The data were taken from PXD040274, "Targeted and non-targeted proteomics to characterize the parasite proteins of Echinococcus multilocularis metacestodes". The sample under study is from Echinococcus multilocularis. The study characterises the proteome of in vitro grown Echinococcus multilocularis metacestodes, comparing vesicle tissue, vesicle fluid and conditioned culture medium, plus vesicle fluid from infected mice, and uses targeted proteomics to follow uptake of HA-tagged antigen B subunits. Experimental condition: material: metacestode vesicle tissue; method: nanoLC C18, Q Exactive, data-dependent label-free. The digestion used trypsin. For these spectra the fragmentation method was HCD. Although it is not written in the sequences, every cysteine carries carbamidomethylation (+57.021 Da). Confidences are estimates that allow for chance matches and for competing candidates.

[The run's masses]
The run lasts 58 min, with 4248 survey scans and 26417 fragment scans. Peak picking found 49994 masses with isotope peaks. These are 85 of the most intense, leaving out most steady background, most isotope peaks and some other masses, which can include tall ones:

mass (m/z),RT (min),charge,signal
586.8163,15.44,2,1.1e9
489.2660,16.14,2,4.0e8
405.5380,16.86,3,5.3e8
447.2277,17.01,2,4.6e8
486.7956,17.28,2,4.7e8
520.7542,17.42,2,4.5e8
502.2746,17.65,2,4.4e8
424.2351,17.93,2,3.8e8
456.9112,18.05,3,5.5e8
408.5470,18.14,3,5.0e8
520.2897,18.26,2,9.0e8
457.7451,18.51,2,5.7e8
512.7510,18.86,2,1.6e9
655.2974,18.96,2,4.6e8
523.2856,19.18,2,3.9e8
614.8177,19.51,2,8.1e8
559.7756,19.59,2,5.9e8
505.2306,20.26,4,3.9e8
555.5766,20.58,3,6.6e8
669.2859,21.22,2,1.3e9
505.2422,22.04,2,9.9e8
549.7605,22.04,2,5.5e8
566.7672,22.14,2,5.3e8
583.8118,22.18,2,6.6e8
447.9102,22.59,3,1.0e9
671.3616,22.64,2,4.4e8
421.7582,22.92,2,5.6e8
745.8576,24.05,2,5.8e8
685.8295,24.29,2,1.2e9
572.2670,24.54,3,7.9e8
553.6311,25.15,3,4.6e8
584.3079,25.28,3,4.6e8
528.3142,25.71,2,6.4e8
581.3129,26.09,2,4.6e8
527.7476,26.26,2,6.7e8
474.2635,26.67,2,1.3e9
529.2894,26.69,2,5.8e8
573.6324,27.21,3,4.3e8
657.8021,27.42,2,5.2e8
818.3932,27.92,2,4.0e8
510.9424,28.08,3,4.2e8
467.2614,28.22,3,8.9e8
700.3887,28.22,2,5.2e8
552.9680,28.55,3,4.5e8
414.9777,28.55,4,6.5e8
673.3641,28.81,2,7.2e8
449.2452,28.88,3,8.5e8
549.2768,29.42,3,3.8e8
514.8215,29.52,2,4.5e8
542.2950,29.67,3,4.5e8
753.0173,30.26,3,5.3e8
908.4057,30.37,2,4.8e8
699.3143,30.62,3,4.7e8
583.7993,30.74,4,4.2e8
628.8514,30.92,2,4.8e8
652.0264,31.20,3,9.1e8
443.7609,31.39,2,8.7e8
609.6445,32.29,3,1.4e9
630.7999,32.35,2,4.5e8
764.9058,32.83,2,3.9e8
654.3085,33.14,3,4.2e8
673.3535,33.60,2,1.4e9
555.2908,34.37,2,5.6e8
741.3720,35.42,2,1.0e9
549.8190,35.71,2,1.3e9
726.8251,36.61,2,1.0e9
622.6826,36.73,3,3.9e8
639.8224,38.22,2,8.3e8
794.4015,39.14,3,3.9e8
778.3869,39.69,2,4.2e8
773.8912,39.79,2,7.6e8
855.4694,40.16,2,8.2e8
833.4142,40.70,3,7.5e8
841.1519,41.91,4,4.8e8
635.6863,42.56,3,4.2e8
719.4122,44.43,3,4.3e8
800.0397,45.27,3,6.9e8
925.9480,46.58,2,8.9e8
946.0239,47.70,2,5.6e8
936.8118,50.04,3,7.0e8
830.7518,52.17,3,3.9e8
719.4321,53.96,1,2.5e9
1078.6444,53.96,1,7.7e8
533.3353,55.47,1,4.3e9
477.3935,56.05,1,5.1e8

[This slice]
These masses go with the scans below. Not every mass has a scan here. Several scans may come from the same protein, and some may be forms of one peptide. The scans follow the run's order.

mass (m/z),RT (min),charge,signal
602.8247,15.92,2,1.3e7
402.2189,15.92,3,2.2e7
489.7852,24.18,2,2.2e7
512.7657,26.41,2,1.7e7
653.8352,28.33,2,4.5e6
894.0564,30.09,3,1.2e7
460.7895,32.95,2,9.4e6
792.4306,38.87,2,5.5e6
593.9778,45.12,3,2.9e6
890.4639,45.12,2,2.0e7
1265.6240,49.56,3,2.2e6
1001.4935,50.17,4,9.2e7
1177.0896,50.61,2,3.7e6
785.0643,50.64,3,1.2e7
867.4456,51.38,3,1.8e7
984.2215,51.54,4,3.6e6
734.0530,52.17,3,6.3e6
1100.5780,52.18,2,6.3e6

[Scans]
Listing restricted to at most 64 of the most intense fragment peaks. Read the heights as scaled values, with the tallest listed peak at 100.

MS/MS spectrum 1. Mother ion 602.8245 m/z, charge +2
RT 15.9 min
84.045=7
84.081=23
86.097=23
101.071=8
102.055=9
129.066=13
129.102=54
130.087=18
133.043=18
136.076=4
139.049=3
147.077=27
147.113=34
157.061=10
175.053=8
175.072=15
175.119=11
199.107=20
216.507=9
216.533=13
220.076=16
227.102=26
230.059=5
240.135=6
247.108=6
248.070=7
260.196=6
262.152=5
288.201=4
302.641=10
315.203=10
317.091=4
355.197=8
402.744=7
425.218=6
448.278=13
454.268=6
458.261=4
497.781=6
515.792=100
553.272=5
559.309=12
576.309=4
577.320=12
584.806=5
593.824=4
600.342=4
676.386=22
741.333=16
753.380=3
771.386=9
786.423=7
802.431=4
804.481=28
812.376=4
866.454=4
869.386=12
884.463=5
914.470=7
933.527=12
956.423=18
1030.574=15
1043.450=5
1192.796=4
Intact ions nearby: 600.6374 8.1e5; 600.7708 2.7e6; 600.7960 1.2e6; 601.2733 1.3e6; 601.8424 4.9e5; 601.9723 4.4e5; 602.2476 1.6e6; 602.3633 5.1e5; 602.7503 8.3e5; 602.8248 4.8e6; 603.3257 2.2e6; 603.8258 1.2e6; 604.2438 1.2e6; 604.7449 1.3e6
Assignment: SSPEKVESTIK (confidence 99%)
From: Probable mannose-6-phosphate isomerase (PMIH, Q9GP38)
Matched peaks: 147.11 y1 | 260.20 y2 | 448.28 y4 | 577.32 y5 | 676.39 y6 | 804.48 y7 | 402.74 y7++ | 933.53 y8 | 1030.57 y9 | 515.79 y9++ | 559.31 y10++ | 175.07 b2 | 129.10 y1-H2O | 130.09 y1-NH3 | 458.26 y8-H2O++ | 157.06 b2-H2O | 147.08 a2 | 593.82 precursor-H2O++ | 199.11 int PE-CO | 227.10 int PE | 355.20 int PEK | 454.27 int PEKV | 84.05 imm E-H2O | 84.08 imm K-NH3 | 86.10 imm L/I | 102.06 imm E

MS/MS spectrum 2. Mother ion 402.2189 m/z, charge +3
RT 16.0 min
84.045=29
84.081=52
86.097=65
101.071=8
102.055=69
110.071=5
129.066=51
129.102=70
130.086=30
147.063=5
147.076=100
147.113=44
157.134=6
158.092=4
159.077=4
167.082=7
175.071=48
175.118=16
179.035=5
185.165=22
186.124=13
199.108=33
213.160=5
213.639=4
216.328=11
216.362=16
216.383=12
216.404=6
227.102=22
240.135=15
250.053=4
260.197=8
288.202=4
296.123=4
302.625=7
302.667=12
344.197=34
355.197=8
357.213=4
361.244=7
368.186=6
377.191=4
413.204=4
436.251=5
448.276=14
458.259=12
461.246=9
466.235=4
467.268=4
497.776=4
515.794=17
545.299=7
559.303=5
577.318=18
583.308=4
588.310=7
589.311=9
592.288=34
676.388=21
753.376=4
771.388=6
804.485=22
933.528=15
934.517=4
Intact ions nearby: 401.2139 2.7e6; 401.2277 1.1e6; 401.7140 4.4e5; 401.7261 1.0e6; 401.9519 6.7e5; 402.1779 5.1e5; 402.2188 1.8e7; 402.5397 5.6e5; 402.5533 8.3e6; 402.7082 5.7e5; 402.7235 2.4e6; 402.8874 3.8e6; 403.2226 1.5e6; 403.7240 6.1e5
The same neutral mass as scan 1, in a different charge state and at about the same time. Shared peaks include that scan's y2, y4, y5, y6, y7, y8, y9++ and y10++.
Assignment: SSPEKVESTIK (confidence 99%)
From: Probable mannose-6-phosphate isomerase (PMIH, Q9GP38)
Matched peaks: 147.11 y1 | 260.20 y2 | 361.24 y3 | 448.28 y4 | 577.32 y5 | 676.39 y6 | 804.49 y7 | 933.53 y8 | 467.27 y8++ | 515.79 y9++ | 344.20 y9+++ | 559.30 y10++ | 175.07 b2 | 129.10 y1-H2O | 130.09 y1-NH3 | 458.26 y8-H2O++ | 147.08 a2 | 355.20 int PEK | 357.21 int EKV | 583.31 int PEKVE | 84.05 imm E-H2O | 84.08 imm K-NH3 | 86.10 imm L/I | 102.06 imm E

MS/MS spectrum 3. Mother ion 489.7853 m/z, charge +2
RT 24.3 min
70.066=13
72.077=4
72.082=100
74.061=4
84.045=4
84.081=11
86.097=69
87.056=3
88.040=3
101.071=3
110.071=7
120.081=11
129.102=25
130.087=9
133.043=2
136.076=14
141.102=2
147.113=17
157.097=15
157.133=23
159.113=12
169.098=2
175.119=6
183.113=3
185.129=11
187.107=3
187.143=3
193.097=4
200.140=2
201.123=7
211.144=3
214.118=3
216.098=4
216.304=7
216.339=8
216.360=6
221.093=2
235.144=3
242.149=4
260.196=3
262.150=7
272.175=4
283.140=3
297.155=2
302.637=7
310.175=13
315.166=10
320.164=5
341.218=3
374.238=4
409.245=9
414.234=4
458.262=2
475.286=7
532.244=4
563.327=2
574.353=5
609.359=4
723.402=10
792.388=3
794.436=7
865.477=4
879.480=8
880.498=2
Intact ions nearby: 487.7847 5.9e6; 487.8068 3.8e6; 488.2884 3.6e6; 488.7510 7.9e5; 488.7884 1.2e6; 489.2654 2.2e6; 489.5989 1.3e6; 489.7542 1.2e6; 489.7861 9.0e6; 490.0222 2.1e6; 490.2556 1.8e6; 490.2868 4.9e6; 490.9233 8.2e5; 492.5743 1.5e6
Assignment: VGVNSIVYK (confidence 98%)
From: Probable mannose-6-phosphate isomerase (PMIH, Q9GP38)
Matched peaks: 147.11 y1 | 310.18 y2 | 409.25 y3 | 609.36 y5 | 723.40 y6 | 157.10 b2 | 130.09 y1-NH3 | 129.10 a2 | 183.11 int SI-H2O | 201.12 int SI | 214.12 int VN | 297.16 int NSI-H2O | 315.17 int NSI | 414.23 int VNSI | 72.08 imm V | 84.08 imm K-NH3 | 86.10 imm L/I | 87.06 imm N | 136.08 imm Y
Likely also present: LAGYVTNLK (2+), giving 185.13 b2 | 242.15 b3 | 260.20 y2 | 374.24 y3 | 475.29 y4 | 574.35 y5 | 794.44 y7 | 865.48 y8

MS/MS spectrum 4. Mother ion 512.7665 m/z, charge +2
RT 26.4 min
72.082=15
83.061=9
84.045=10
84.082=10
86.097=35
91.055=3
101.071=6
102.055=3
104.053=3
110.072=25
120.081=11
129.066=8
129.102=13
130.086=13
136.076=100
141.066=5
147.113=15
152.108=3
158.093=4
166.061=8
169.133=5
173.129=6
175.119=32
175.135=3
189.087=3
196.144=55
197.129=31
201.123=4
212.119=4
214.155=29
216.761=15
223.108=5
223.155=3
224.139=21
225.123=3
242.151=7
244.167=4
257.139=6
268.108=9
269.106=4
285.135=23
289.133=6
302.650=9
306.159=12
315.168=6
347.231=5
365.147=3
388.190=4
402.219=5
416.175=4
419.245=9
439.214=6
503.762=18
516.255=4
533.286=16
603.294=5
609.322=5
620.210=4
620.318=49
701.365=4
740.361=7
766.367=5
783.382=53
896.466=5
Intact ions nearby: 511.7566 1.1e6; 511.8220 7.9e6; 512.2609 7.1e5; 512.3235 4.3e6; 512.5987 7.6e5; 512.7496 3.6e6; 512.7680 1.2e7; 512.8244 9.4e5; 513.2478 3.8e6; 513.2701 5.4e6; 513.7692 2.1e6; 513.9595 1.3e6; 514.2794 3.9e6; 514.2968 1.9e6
Assignment: QLYSNLMR (confidence 99%)
From: Probable mannose-6-phosphate isomerase (PMIH, Q9GP38)
Matched peaks: 175.12 y1 | 306.16 y2 | 419.25 y3 | 533.29 y4 | 620.32 y5 | 783.38 y6 | 896.47 y7 | 242.15 b2 | 158.09 y1-NH3 | 289.13 y2-NH3 | 402.22 y3-NH3 | 516.26 y4-NH3 | 603.29 y5-NH3 | 224.14 b2-H2O | 225.12 b2-NH3 | 388.19 b3-NH3 | 701.37 b6-H2O | 101.07 a1 | 214.16 a2 | 503.76 precursor-H2O++ | 315.17 int SNL | 365.15 int YSN | 84.05 imm Q-NH3 | 86.10 imm L/I | 104.05 imm M | 136.08 imm Y
Likely also present: FHMFDTVK (2+), giving 147.11 y1 | 285.14 b2 | 347.23 y3 | 416.18 b3 | 609.32 y5 | 740.36 y6

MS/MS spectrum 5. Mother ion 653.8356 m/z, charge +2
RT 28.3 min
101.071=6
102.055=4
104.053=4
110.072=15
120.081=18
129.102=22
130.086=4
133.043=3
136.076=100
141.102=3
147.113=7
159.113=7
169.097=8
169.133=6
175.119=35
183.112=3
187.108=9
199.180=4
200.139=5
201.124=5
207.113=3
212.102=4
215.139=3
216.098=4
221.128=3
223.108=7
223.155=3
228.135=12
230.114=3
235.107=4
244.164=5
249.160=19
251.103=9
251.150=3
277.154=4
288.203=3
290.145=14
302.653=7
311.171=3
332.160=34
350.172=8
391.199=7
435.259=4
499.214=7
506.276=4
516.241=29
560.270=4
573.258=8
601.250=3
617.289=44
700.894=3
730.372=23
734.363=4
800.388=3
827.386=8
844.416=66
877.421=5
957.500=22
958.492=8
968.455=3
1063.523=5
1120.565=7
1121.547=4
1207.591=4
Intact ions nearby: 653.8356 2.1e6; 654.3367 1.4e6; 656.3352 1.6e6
Assignment: VSYINITPEDR (confidence 99%)
From: Neurogenic locus notch protein (EmuJ_000343000, A0A068XZS4)
Matched peaks: 175.12 y1 | 290.15 y2 | 516.24 y4 | 617.29 y5 | 730.37 y6 | 844.42 y7 | 957.50 y8 | 1120.57 y9 | 1207.59 y10 | 187.11 b2 | 350.17 b3 | 499.21 y4-NH3 | 827.39 y7-NH3 | 169.10 b2-H2O | 332.16 b3-H2O | 560.27 b5-NH3 | 159.11 a2 | 200.14 int IN-CO | 215.14 int IT | 223.11 int SY-CO | 228.14 int IN | 249.16 int YI-CO | 251.10 int SY | 277.15 int YI | 391.20 int YIN | 102.06 imm E | 136.08 imm Y

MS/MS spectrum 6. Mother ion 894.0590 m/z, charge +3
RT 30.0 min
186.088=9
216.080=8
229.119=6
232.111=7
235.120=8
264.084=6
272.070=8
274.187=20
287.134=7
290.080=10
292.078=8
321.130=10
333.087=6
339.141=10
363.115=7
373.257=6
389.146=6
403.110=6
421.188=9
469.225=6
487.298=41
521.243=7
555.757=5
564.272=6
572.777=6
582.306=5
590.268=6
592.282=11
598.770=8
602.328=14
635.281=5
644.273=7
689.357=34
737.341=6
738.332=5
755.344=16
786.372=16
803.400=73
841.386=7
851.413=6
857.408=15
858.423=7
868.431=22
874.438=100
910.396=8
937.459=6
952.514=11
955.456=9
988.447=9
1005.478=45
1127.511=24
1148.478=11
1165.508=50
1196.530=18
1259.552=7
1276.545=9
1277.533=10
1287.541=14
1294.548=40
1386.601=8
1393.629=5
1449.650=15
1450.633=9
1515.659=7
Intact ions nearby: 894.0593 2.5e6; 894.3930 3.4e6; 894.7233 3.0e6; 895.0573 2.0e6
Assignment: ANTPHAYLSGDCVECMANSDNVVR (confidence 99%)
From: Probable mannose-6-phosphate isomerase (PMIH, Q9GP38)
Matched peaks: 274.19 y2 | 373.26 y3 | 487.30 y4 | 602.33 y5 | 689.36 y6 | 803.40 y7 | 874.44 y8 | 1005.48 y9 | 1165.51 y10 | 1294.55 y11 | 1393.63 y12 | 186.09 b2 | 287.13 b3 | 521.24 b5 | 592.28 b6 | 755.34 b7 | 868.43 b8 | 955.46 b9 | 1127.51 b11 | 1287.54 b12 | 644.27 b12++ | 1386.60 b13 | 1515.66 b14 | 786.37 y7-NH3 | 857.41 y8-NH3 | 988.45 y9-NH3 | 1148.48 y10-NH3 | 1276.55 y11-H2O | 1277.53 y11-NH3 | 737.34 b7-H2O | 851.41 b8-NH3 | 937.46 b9-H2O | 469.23 b9-H2O++ | 1259.55 a12 | 229.12 int VE | 235.12 int PH | 264.08 int CM-CO | 272.07 int EC-H2O | 290.08 int EC | 292.08 int CM | 333.09 int GDC | 363.12 int CMA | 389.15 int CVE | 582.31 int PHAYL

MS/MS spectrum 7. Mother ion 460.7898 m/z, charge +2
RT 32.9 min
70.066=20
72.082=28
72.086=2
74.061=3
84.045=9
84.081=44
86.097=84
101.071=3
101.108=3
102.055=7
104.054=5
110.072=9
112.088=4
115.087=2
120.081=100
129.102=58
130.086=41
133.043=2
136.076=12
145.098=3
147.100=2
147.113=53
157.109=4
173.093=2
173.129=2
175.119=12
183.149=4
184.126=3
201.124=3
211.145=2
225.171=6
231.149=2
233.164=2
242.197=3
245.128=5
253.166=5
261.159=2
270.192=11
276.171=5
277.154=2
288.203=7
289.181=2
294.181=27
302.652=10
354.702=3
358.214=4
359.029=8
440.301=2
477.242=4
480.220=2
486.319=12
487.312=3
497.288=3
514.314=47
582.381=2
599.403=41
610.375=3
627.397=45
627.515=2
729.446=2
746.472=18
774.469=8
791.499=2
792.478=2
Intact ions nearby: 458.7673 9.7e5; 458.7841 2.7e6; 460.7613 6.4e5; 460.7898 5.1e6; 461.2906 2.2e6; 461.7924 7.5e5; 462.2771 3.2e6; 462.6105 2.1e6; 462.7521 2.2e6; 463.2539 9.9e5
Assignment: RLPFLFK (confidence 99%)
From: Probable mannose-6-phosphate isomerase (PMIH, Q9GP38)
Matched peaks: 147.11 y1 | 294.18 y2 | 270.19 b2 | 514.31 b4 | 627.40 b5 | 774.47 b6 | 129.10 y1-H2O | 130.09 y1-NH3 | 276.17 y2-H2O | 277.15 y2-NH3 | 253.17 b2-NH3 | 497.29 b4-NH3 | 610.38 b5-NH3 | 242.20 a2 | 486.32 a4 | 599.40 a5 | 746.47 a6 | 183.15 int LP-CO | 211.15 int LP | 233.16 int FL-CO | 245.13 int PF | 261.16 int FL | 358.21 int LPF | 70.07 imm P | 84.08 imm K-NH3 | 86.10 imm L/I | 101.11 imm K | 112.09 imm R-NH3 | 120.08 imm F

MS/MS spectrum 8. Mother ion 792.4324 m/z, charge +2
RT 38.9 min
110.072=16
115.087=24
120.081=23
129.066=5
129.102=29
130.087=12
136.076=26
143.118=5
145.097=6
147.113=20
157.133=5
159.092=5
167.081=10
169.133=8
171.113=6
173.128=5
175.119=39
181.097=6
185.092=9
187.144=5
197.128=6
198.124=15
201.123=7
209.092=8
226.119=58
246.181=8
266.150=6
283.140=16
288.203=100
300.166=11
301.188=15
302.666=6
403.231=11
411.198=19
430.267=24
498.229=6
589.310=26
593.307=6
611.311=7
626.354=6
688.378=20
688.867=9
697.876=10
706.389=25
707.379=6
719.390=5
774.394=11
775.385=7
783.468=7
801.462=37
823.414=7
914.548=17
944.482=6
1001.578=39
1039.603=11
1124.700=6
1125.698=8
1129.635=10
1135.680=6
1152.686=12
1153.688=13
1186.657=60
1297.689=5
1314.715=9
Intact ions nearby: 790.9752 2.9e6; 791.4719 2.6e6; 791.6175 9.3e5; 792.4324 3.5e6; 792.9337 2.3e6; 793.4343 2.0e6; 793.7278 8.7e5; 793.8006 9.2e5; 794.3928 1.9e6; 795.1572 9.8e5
Assignment: ATPQGQSILVWDLR (confidence 99%)
From: Neurogenic locus notch protein (EmuJ_000343000, A0A068XZS4)
Matched peaks: 175.12 y1 | 288.20 y2 | 403.23 y3 | 589.31 y4 | 688.38 y5 | 801.46 y6 | 914.55 y7 | 1001.58 y8 | 1129.64 y9 | 1186.66 y10 | 1314.72 y11 | 706.39 y12++ | 1297.69 y11-NH3 | 697.88 y12-NH3++ | 145.10 a2 | 173.13 int SI-CO | 198.12 int PQ-CO | 201.12 int SI | 226.12 int PQ | 283.14 int PQG | 411.20 int PQGQ | 498.23 int PQGQS | 611.31 int PQGQSI | 159.09 imm W

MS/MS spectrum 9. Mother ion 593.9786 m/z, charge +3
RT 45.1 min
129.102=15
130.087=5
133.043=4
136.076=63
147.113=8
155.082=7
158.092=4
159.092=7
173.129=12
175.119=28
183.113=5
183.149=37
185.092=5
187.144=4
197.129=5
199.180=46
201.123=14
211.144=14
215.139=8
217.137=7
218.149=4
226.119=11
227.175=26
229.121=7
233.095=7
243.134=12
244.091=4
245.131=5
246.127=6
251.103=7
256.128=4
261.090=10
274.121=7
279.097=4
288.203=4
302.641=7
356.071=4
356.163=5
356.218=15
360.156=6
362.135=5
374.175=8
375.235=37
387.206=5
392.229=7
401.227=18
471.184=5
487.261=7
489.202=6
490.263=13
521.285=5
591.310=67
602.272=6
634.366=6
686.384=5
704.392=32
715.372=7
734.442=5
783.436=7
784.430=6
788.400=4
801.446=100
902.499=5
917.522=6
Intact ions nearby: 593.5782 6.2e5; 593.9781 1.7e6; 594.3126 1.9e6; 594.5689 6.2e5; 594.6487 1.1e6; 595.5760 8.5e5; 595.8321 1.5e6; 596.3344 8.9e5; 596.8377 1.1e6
Assignment: LLEMLDYTPLTDSLR (confidence 99%)
From: Probable mannose-6-phosphate isomerase (PMIH, Q9GP38)
Matched peaks: 175.12 y1 | 288.20 y2 | 375.24 y3 | 490.26 y4 | 591.31 y5 | 704.39 y6 | 801.45 y7 | 401.23 y7++ | 902.50 y8 | 227.18 b2 | 356.22 b3 | 487.26 b4 | 715.37 b6 | 158.09 y1-NH3 | 686.38 y6-H2O | 783.44 y7-H2O | 199.18 a2 | 173.13 int SL-CO | 183.11 int SL-H2O | 183.15 int PL-CO | 187.14 int LT-CO | 197.13 int LT-H2O | 201.12 int SL | 211.14 int PL | 215.14 int LT | 217.14 int ML-CO | 233.10 int EM-CO | 243.13 int LE | 245.13 int ML | 251.10 int DY-CO | 261.09 int EM | 279.10 int DY | 356.16 int LEM-H2O | 360.16 int MLD | 374.18 int LEM | 489.20 int EMLD | 136.08 imm Y

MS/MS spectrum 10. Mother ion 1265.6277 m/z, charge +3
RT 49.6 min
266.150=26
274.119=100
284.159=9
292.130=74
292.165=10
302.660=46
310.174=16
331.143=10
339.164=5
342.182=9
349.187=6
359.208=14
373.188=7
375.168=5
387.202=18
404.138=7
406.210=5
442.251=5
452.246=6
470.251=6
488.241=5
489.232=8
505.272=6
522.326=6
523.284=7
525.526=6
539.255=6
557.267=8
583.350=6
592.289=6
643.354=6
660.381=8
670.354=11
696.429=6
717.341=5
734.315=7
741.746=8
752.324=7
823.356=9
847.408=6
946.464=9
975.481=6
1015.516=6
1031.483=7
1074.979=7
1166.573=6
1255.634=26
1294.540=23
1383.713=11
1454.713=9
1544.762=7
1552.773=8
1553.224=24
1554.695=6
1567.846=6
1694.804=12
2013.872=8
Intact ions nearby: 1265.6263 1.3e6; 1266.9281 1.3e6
Assignment: GFSLPSVPTASILLFLHGQGTITCPSTGEACSQETK isolated at M+3 (confidence 55%); alternatively GFSLPSVPTASILLFLHGQ(deam)GTITCPSTGEACSQETK isolated at M+2 (confidence 5%)
From: Probable mannose-6-phosphate isomerase (PMIH, Q9GP38), if the peptide is right
Matched peaks, taking the likeliest candidate: 592.29 y5 | 752.32 y6 | 823.36 y7 | 1294.54 y12 | 1074.98 y20++ | 1552.77 y29++ | 292.13 b3 | 488.24 y4-NH3 | 734.32 y6-H2O | 274.12 b3-H2O | 387.20 b4-H2O | 670.35 b7-H2O | 1383.71 b27-NH3++ | 266.15 int PSV-H2O | 284.16 int PSV | 375.17 int ITC

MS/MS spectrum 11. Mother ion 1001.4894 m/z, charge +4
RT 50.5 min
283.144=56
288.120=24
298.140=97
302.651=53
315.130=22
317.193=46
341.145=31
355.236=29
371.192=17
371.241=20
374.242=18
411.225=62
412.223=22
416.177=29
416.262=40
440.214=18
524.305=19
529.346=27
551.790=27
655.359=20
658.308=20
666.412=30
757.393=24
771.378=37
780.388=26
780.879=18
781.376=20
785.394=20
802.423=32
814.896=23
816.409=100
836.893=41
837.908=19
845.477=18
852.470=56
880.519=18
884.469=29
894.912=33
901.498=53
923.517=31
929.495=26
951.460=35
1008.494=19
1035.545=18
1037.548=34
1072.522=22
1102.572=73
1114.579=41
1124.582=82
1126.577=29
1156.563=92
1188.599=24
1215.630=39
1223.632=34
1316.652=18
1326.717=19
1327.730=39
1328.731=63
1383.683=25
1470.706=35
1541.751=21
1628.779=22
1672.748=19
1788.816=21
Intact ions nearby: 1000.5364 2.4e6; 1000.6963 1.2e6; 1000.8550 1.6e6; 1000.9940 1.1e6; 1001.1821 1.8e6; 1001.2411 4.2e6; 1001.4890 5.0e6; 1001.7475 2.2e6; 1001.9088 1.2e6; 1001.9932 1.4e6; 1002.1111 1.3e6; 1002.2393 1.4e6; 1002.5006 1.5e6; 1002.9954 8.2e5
Assignment: LQLWNFVTGEQLEMPAEILCSASCVSNAGEHIVAAR isolated at M+2 (confidence 95%)
From: Neurogenic locus notch protein (EmuJ_000343000, A0A068XZS4)
Matched peaks: 317.19 y3 | 416.26 y4 | 529.35 y5 | 666.41 y6 | 852.47 y8 | 923.52 y9 | 1037.55 y10 | 1124.58 y11 | 1223.63 y12 | 1383.68 y13 | 1470.71 y14 | 1541.75 y15 | 771.38 y15++ | 1628.78 y16 | 814.90 y16++ | 1788.82 y17 | 894.91 y17++ | 951.46 y18++ | 1072.52 y20++ | 1156.56 y22++ | 355.24 b3 | 655.36 b5 | 802.42 b6 | 901.50 b7 | 1188.60 b10 | 1316.65 b11 | 785.39 b6-NH3 | 884.47 b7-NH3 | 288.12 int TGE | 298.14 int PAE | 315.13 int GEQ | 371.19 int EQL | 411.23 int PAEI | 416.18 int TGEQ | 524.31 int PAEIL

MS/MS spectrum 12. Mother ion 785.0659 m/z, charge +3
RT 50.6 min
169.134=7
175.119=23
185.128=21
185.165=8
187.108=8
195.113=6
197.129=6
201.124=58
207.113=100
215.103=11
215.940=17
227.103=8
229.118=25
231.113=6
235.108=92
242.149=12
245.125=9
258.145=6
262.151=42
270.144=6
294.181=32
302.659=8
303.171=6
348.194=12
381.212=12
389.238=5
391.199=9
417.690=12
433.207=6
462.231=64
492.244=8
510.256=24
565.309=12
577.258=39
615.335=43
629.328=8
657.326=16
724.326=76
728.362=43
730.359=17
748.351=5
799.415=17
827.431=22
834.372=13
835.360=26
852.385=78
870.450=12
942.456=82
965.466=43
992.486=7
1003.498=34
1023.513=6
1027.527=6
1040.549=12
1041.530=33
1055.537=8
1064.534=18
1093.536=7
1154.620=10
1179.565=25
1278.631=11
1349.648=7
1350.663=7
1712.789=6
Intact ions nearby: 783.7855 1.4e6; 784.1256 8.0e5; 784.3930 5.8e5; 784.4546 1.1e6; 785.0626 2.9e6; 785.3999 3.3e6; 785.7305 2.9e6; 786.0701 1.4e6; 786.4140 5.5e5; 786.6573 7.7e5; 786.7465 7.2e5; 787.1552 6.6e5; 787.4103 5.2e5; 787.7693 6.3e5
Assignment: SFIPPVSEFAVDVIQFDAESR (confidence 99%)
From: Probable mannose-6-phosphate isomerase (PMIH, Q9GP38)
Matched peaks: 175.12 y1 | 262.15 y2 | 462.23 y4 | 577.26 y5 | 724.33 y6 | 852.39 y7 | 965.47 y8 | 1064.53 y9 | 1179.57 y10 | 1278.63 y11 | 1003.50 y18++ | 235.11 b2 | 348.19 b3 | 245.13 y2-NH3 | 834.37 y7-H2O | 835.36 y7-NH3 | 417.69 y7-H2O++ | 207.11 a2 | 169.13 int PV-CO | 187.11 int VS | 195.11 int PP | 197.13 int PV | 215.10 int VD | 242.15 int IQ | 294.18 int PPV | 381.21 int PPVS | 433.21 int FAVD | 510.26 int PPVSE | 657.33 int PPVSEF

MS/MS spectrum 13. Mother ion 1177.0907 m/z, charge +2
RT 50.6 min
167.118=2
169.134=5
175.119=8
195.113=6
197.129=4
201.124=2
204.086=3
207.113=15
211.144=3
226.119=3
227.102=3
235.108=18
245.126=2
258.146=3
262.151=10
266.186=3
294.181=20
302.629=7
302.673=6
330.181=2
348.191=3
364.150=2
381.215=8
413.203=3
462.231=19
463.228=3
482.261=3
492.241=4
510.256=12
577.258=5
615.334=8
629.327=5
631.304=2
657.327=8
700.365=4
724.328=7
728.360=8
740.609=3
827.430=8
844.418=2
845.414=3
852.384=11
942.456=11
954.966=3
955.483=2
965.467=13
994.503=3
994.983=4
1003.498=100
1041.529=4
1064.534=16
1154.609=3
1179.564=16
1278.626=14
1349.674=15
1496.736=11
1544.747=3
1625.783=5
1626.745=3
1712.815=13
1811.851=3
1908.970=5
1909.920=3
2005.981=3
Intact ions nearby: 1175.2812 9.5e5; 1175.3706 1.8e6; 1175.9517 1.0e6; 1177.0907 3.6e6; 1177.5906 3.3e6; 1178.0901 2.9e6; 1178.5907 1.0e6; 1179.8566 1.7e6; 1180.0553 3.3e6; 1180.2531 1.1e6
Same neutral mass as scan 12, at another charge and at about the same time. Shared peaks include that scan's y5, y6, y7, y8, y9, y10, y11 and y18++.
Assignment: SFIPPVSEFAVDVIQFDAESR (confidence 99%)
From: Probable mannose-6-phosphate isomerase (PMIH, Q9GP38)
Matched peaks: 175.12 y1 | 262.15 y2 | 462.23 y4 | 577.26 y5 | 724.33 y6 | 852.38 y7 | 965.47 y8 | 1064.53 y9 | 1179.56 y10 | 1278.63 y11 | 1349.67 y12 | 1496.74 y13 | 1625.78 y14 | 1712.82 y15 | 954.97 y17++ | 2005.98 y18 | 1003.50 y18++ | 235.11 b2 | 348.19 b3 | 245.13 y2-NH3 | 631.30 y11-NH3++ | 994.98 y18-NH3++ | 330.18 b3-H2O | 207.11 a2 | 167.12 int PP-CO | 169.13 int PV-CO | 195.11 int PP | 197.13 int PV | 211.14 int IP | 294.18 int PPV | 364.15 int SEF | 381.22 int PPVS | 413.20 int PVSE | 510.26 int PPVSE | 657.33 int PPVSEF

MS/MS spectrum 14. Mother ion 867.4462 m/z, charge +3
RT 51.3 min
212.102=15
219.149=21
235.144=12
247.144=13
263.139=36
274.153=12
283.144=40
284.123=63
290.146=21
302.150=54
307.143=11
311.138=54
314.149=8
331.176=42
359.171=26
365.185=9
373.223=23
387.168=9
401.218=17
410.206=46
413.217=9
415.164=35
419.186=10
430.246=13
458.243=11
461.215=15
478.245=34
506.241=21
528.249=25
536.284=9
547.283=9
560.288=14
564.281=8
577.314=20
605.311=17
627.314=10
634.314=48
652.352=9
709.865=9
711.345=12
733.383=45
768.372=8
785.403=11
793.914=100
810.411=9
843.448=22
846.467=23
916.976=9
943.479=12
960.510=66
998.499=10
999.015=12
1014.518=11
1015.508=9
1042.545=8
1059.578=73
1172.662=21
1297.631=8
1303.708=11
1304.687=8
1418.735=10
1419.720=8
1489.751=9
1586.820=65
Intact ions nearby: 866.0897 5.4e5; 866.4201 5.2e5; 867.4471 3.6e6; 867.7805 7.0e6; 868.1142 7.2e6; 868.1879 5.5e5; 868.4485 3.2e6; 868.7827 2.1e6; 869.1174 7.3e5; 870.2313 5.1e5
Assignment: FGPGFVYFVPADMIVNLVSKEDR (confidence 99%)
From: Probable mannose-6-phosphate isomerase (PMIH, Q9GP38)
Matched peaks: 290.15 y2 | 419.19 y3 | 547.28 y4 | 634.31 y5 | 733.38 y6 | 846.47 y7 | 960.51 y8 | 1059.58 y9 | 1172.66 y10 | 1303.71 y11 | 652.35 y11++ | 1418.74 y12 | 709.87 y12++ | 1586.82 y14 | 793.91 y14++ | 843.45 y15++ | 916.98 y16++ | 302.15 b3 | 359.17 b4 | 506.24 b5 | 605.31 b6 | 768.37 b7 | 1297.63 b12 | 943.48 y8-NH3 | 1042.55 y9-NH3 | 785.40 y14-NH3++ | 274.15 a3 | 331.18 a4 | 478.25 a5 | 577.31 a6 | 212.10 int GPG | 219.15 int FV-CO | 235.14 int VY-CO | 247.14 int FV | 263.14 int VY | 283.14 int YF-CO | 284.12 int PAD | 311.14 int YF | 401.22 int PGFV | 410.21 int FVY | 415.16 int PADM | 458.24 int MIVN | 528.25 int PADMI | 564.28 int PGFVY | 627.31 int PADMIV | 711.35 int PGFVYF

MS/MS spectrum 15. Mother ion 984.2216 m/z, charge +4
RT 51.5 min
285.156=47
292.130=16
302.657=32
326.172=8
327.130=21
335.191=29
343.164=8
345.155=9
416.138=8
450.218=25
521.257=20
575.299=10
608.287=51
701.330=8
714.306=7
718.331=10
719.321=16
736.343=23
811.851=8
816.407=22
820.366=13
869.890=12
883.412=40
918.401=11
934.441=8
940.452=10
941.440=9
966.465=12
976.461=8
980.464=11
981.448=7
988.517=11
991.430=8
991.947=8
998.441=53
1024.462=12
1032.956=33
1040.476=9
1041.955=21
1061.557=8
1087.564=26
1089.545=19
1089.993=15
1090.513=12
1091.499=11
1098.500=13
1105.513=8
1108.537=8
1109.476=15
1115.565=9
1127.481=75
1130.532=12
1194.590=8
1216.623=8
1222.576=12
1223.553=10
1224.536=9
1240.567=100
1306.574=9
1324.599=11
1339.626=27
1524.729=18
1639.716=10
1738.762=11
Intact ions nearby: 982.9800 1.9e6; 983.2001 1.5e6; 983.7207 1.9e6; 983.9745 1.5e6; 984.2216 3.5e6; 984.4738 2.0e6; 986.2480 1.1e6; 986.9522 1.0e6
Assignment: VMNGDELGCNDLHLAVQDTLLVGQVIEDFQSADSTK isolated at M+2 (confidence 90%)
From: Neurogenic locus notch protein (EmuJ_000343000, A0A068XZS4)
Matched peaks: 335.19 y3 | 450.22 y4 | 521.26 y5 | 608.29 y6 | 736.34 y7 | 883.41 y8 | 998.44 y9 | 1127.48 y10 | 1240.57 y11 | 1339.63 y12 | 1524.73 y14 | 345.16 b3 | 1639.72 b15 | 820.37 b15++ | 1738.76 b16 | 869.89 b16++ | 991.43 b18++ | 1041.96 b19++ | 1098.50 b20++ | 718.33 y7-H2O | 719.32 y7-NH3 | 1109.48 y10-H2O | 1223.55 y11-NH3 | 811.85 b15-NH3++ | 1032.96 b19-H2O++ | 1089.99 b20-NH3++ | 285.16 int VGQ | 416.14 int NGDE

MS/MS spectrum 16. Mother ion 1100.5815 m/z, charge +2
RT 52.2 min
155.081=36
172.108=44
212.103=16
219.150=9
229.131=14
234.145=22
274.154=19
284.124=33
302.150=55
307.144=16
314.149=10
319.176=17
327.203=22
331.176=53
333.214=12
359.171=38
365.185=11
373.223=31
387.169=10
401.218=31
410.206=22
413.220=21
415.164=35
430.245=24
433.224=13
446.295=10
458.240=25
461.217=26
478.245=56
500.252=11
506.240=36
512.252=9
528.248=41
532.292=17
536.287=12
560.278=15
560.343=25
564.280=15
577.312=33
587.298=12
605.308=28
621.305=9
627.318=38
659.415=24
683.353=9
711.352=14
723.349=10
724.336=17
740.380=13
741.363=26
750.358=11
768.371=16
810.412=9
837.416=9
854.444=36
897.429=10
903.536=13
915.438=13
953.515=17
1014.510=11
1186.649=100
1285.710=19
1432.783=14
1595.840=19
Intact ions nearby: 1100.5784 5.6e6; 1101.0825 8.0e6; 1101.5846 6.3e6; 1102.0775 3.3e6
Relative to scan 14, the neutral mass is about 400.17 Da lighter. Shared peaks include scan 14's b3, b4, b5, b6 and b7. Moved by the same mass: scan 14's y5 to 234.15 (y2 here), y6 to 333.21 (y3 here), y7 to 446.30 (y4 here), y8 to 560.34 (y5 here), y9 to 659.42 (y6 here).
Assignment: FGPGFVYFVPADMIVNLVSK (confidence 99%)
From: Probable mannose-6-phosphate isomerase (PMIH, Q9GP38)
Matched peaks: 234.15 y2 | 333.21 y3 | 446.30 y4 | 560.34 y5 | 659.42 y6 | 903.54 y8 | 1186.65 y11 | 1285.71 y12 | 1432.78 y13 | 1595.84 y14 | 302.15 b3 | 359.17 b4 | 506.24 b5 | 605.31 b6 | 768.37 b7 | 915.44 b8 | 1014.51 b9 | 587.30 b6-H2O | 750.36 b7-H2O | 897.43 b8-H2O | 274.15 a3 | 331.18 a4 | 478.25 a5 | 577.31 a6 | 740.38 a7 | 212.10 int GPG | 284.12 int PAD | 327.20 int IVN | 401.22 int PGFV | 410.21 int FVY | 415.16 int PADM | 458.24 int MIVN | 528.25 int PADMI | 564.28 int PGFVY | 627.32 int PADMIV | 711.35 int PGFVYF

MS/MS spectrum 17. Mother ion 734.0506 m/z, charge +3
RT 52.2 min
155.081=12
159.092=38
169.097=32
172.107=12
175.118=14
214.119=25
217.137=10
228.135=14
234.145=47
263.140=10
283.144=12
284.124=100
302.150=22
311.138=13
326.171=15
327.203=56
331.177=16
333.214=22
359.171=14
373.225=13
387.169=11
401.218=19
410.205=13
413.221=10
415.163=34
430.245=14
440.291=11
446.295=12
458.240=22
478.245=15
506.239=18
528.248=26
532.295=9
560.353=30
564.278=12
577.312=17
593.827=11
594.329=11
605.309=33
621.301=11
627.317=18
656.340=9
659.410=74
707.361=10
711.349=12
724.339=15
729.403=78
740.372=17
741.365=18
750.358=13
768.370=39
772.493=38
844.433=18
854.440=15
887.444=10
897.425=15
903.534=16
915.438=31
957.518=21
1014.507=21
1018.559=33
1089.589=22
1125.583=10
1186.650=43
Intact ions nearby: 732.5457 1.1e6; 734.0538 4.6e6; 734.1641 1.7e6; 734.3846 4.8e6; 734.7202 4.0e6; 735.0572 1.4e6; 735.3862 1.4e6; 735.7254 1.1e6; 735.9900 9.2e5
The same neutral mass as scan 16, at another charge and at about the same time. Recurring here: that scan's b8, b9, y2, y3, y4, y6, y8 and y11.
Assignment: FGPGFVYFVPADMIVNLVSK (confidence 90%)
From: Probable mannose-6-phosphate isomerase (PMIH, Q9GP38)
Matched peaks: 234.15 y2 | 333.21 y3 | 446.30 y4 | 659.41 y6 | 772.49 y7 | 903.53 y8 | 1018.56 y9 | 1089.59 y10 | 1186.65 y11 | 593.83 y11++ | 302.15 b3 | 359.17 b4 | 506.24 b5 | 605.31 b6 | 768.37 b7 | 915.44 b8 | 1014.51 b9 | 750.36 b7-H2O | 897.43 b8-H2O | 331.18 a4 | 478.25 a5 | 577.31 a6 | 740.37 a7 | 887.44 a8 | 284.12 int PAD | 327.20 int IVN | 401.22 int PGFV | 410.21 int FVY | 415.16 int PADM | 458.24 int MIVN | 528.25 int PADMI | 564.28 int PGFVY | 627.32 int PADMIV | 711.35 int PGFVYF | 594.33 y11++ M+1

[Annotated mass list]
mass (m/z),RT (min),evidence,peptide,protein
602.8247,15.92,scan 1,SSPEKVESTIK,PMIH
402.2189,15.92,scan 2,SSPEKVESTIK,PMIH
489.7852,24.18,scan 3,VGVNSIVYK,PMIH
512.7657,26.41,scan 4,QLYSNLMR,PMIH
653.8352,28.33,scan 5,VSYINITPEDR,Neurogenic locus notch protein (A0A068XZS4)
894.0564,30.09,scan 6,ANTPHAYLSGDCVECMANSDNVVR,PMIH
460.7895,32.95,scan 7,RLPFLFK,PMIH
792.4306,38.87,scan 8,ATPQGQSILVWDLR,Neurogenic locus notch protein (A0A068XZS4)
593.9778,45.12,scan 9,LLEMLDYTPLTDSLR,PMIH
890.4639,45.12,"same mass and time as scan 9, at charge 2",LLEMLDYTPLTDSLR,PMIH
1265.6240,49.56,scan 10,GFSLPSVPTASILLFLHGQGTITCPSTGEACSQETK isolated at M+3 (uncertain),"PMIH, if the peptide is right"
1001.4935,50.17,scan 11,LQLWNFVTGEQLEMPAEILCSASCVSNAGEHIVAAR isolated at M+2,Neurogenic locus notch protein (A0A068XZS4)
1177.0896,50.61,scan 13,SFIPPVSEFAVDVIQFDAESR,PMIH
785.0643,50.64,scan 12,SFIPPVSEFAVDVIQFDAESR,PMIH
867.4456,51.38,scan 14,FGPGFVYFVPADMIVNLVSKEDR,PMIH
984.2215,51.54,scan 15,VMNGDELGCNDLHLAVQDTLLVGQVIEDFQSADSTK isolated at M+2,Neurogenic locus notch protein (A0A068XZS4)
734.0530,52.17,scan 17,FGPGFVYFVPADMIVNLVSK,PMIH
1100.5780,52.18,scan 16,FGPGFVYFVPADMIVNLVSK,PMIH

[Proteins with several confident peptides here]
- Scans 1, 2, 3, 4, 6, 7, 9, 12, 13, 14, 16 and 17: 9 peptides of Probable mannose-6-phosphate isomerase (PMIH, Q9GP38). These scans cover residues 16-24, 86-92, 184-202, 273-296, 309-323, 340-360 and 397-419 of its 433 residues. Scan 10 may belong here too.
- Scans 5, 8, 11 and 15: 4 peptides of Neurogenic locus notch protein (EmuJ_000343000, A0A068XZS4). These scans cover residues 2692-2727, 2731-2780 and 2799-2809 of its 3057 residues.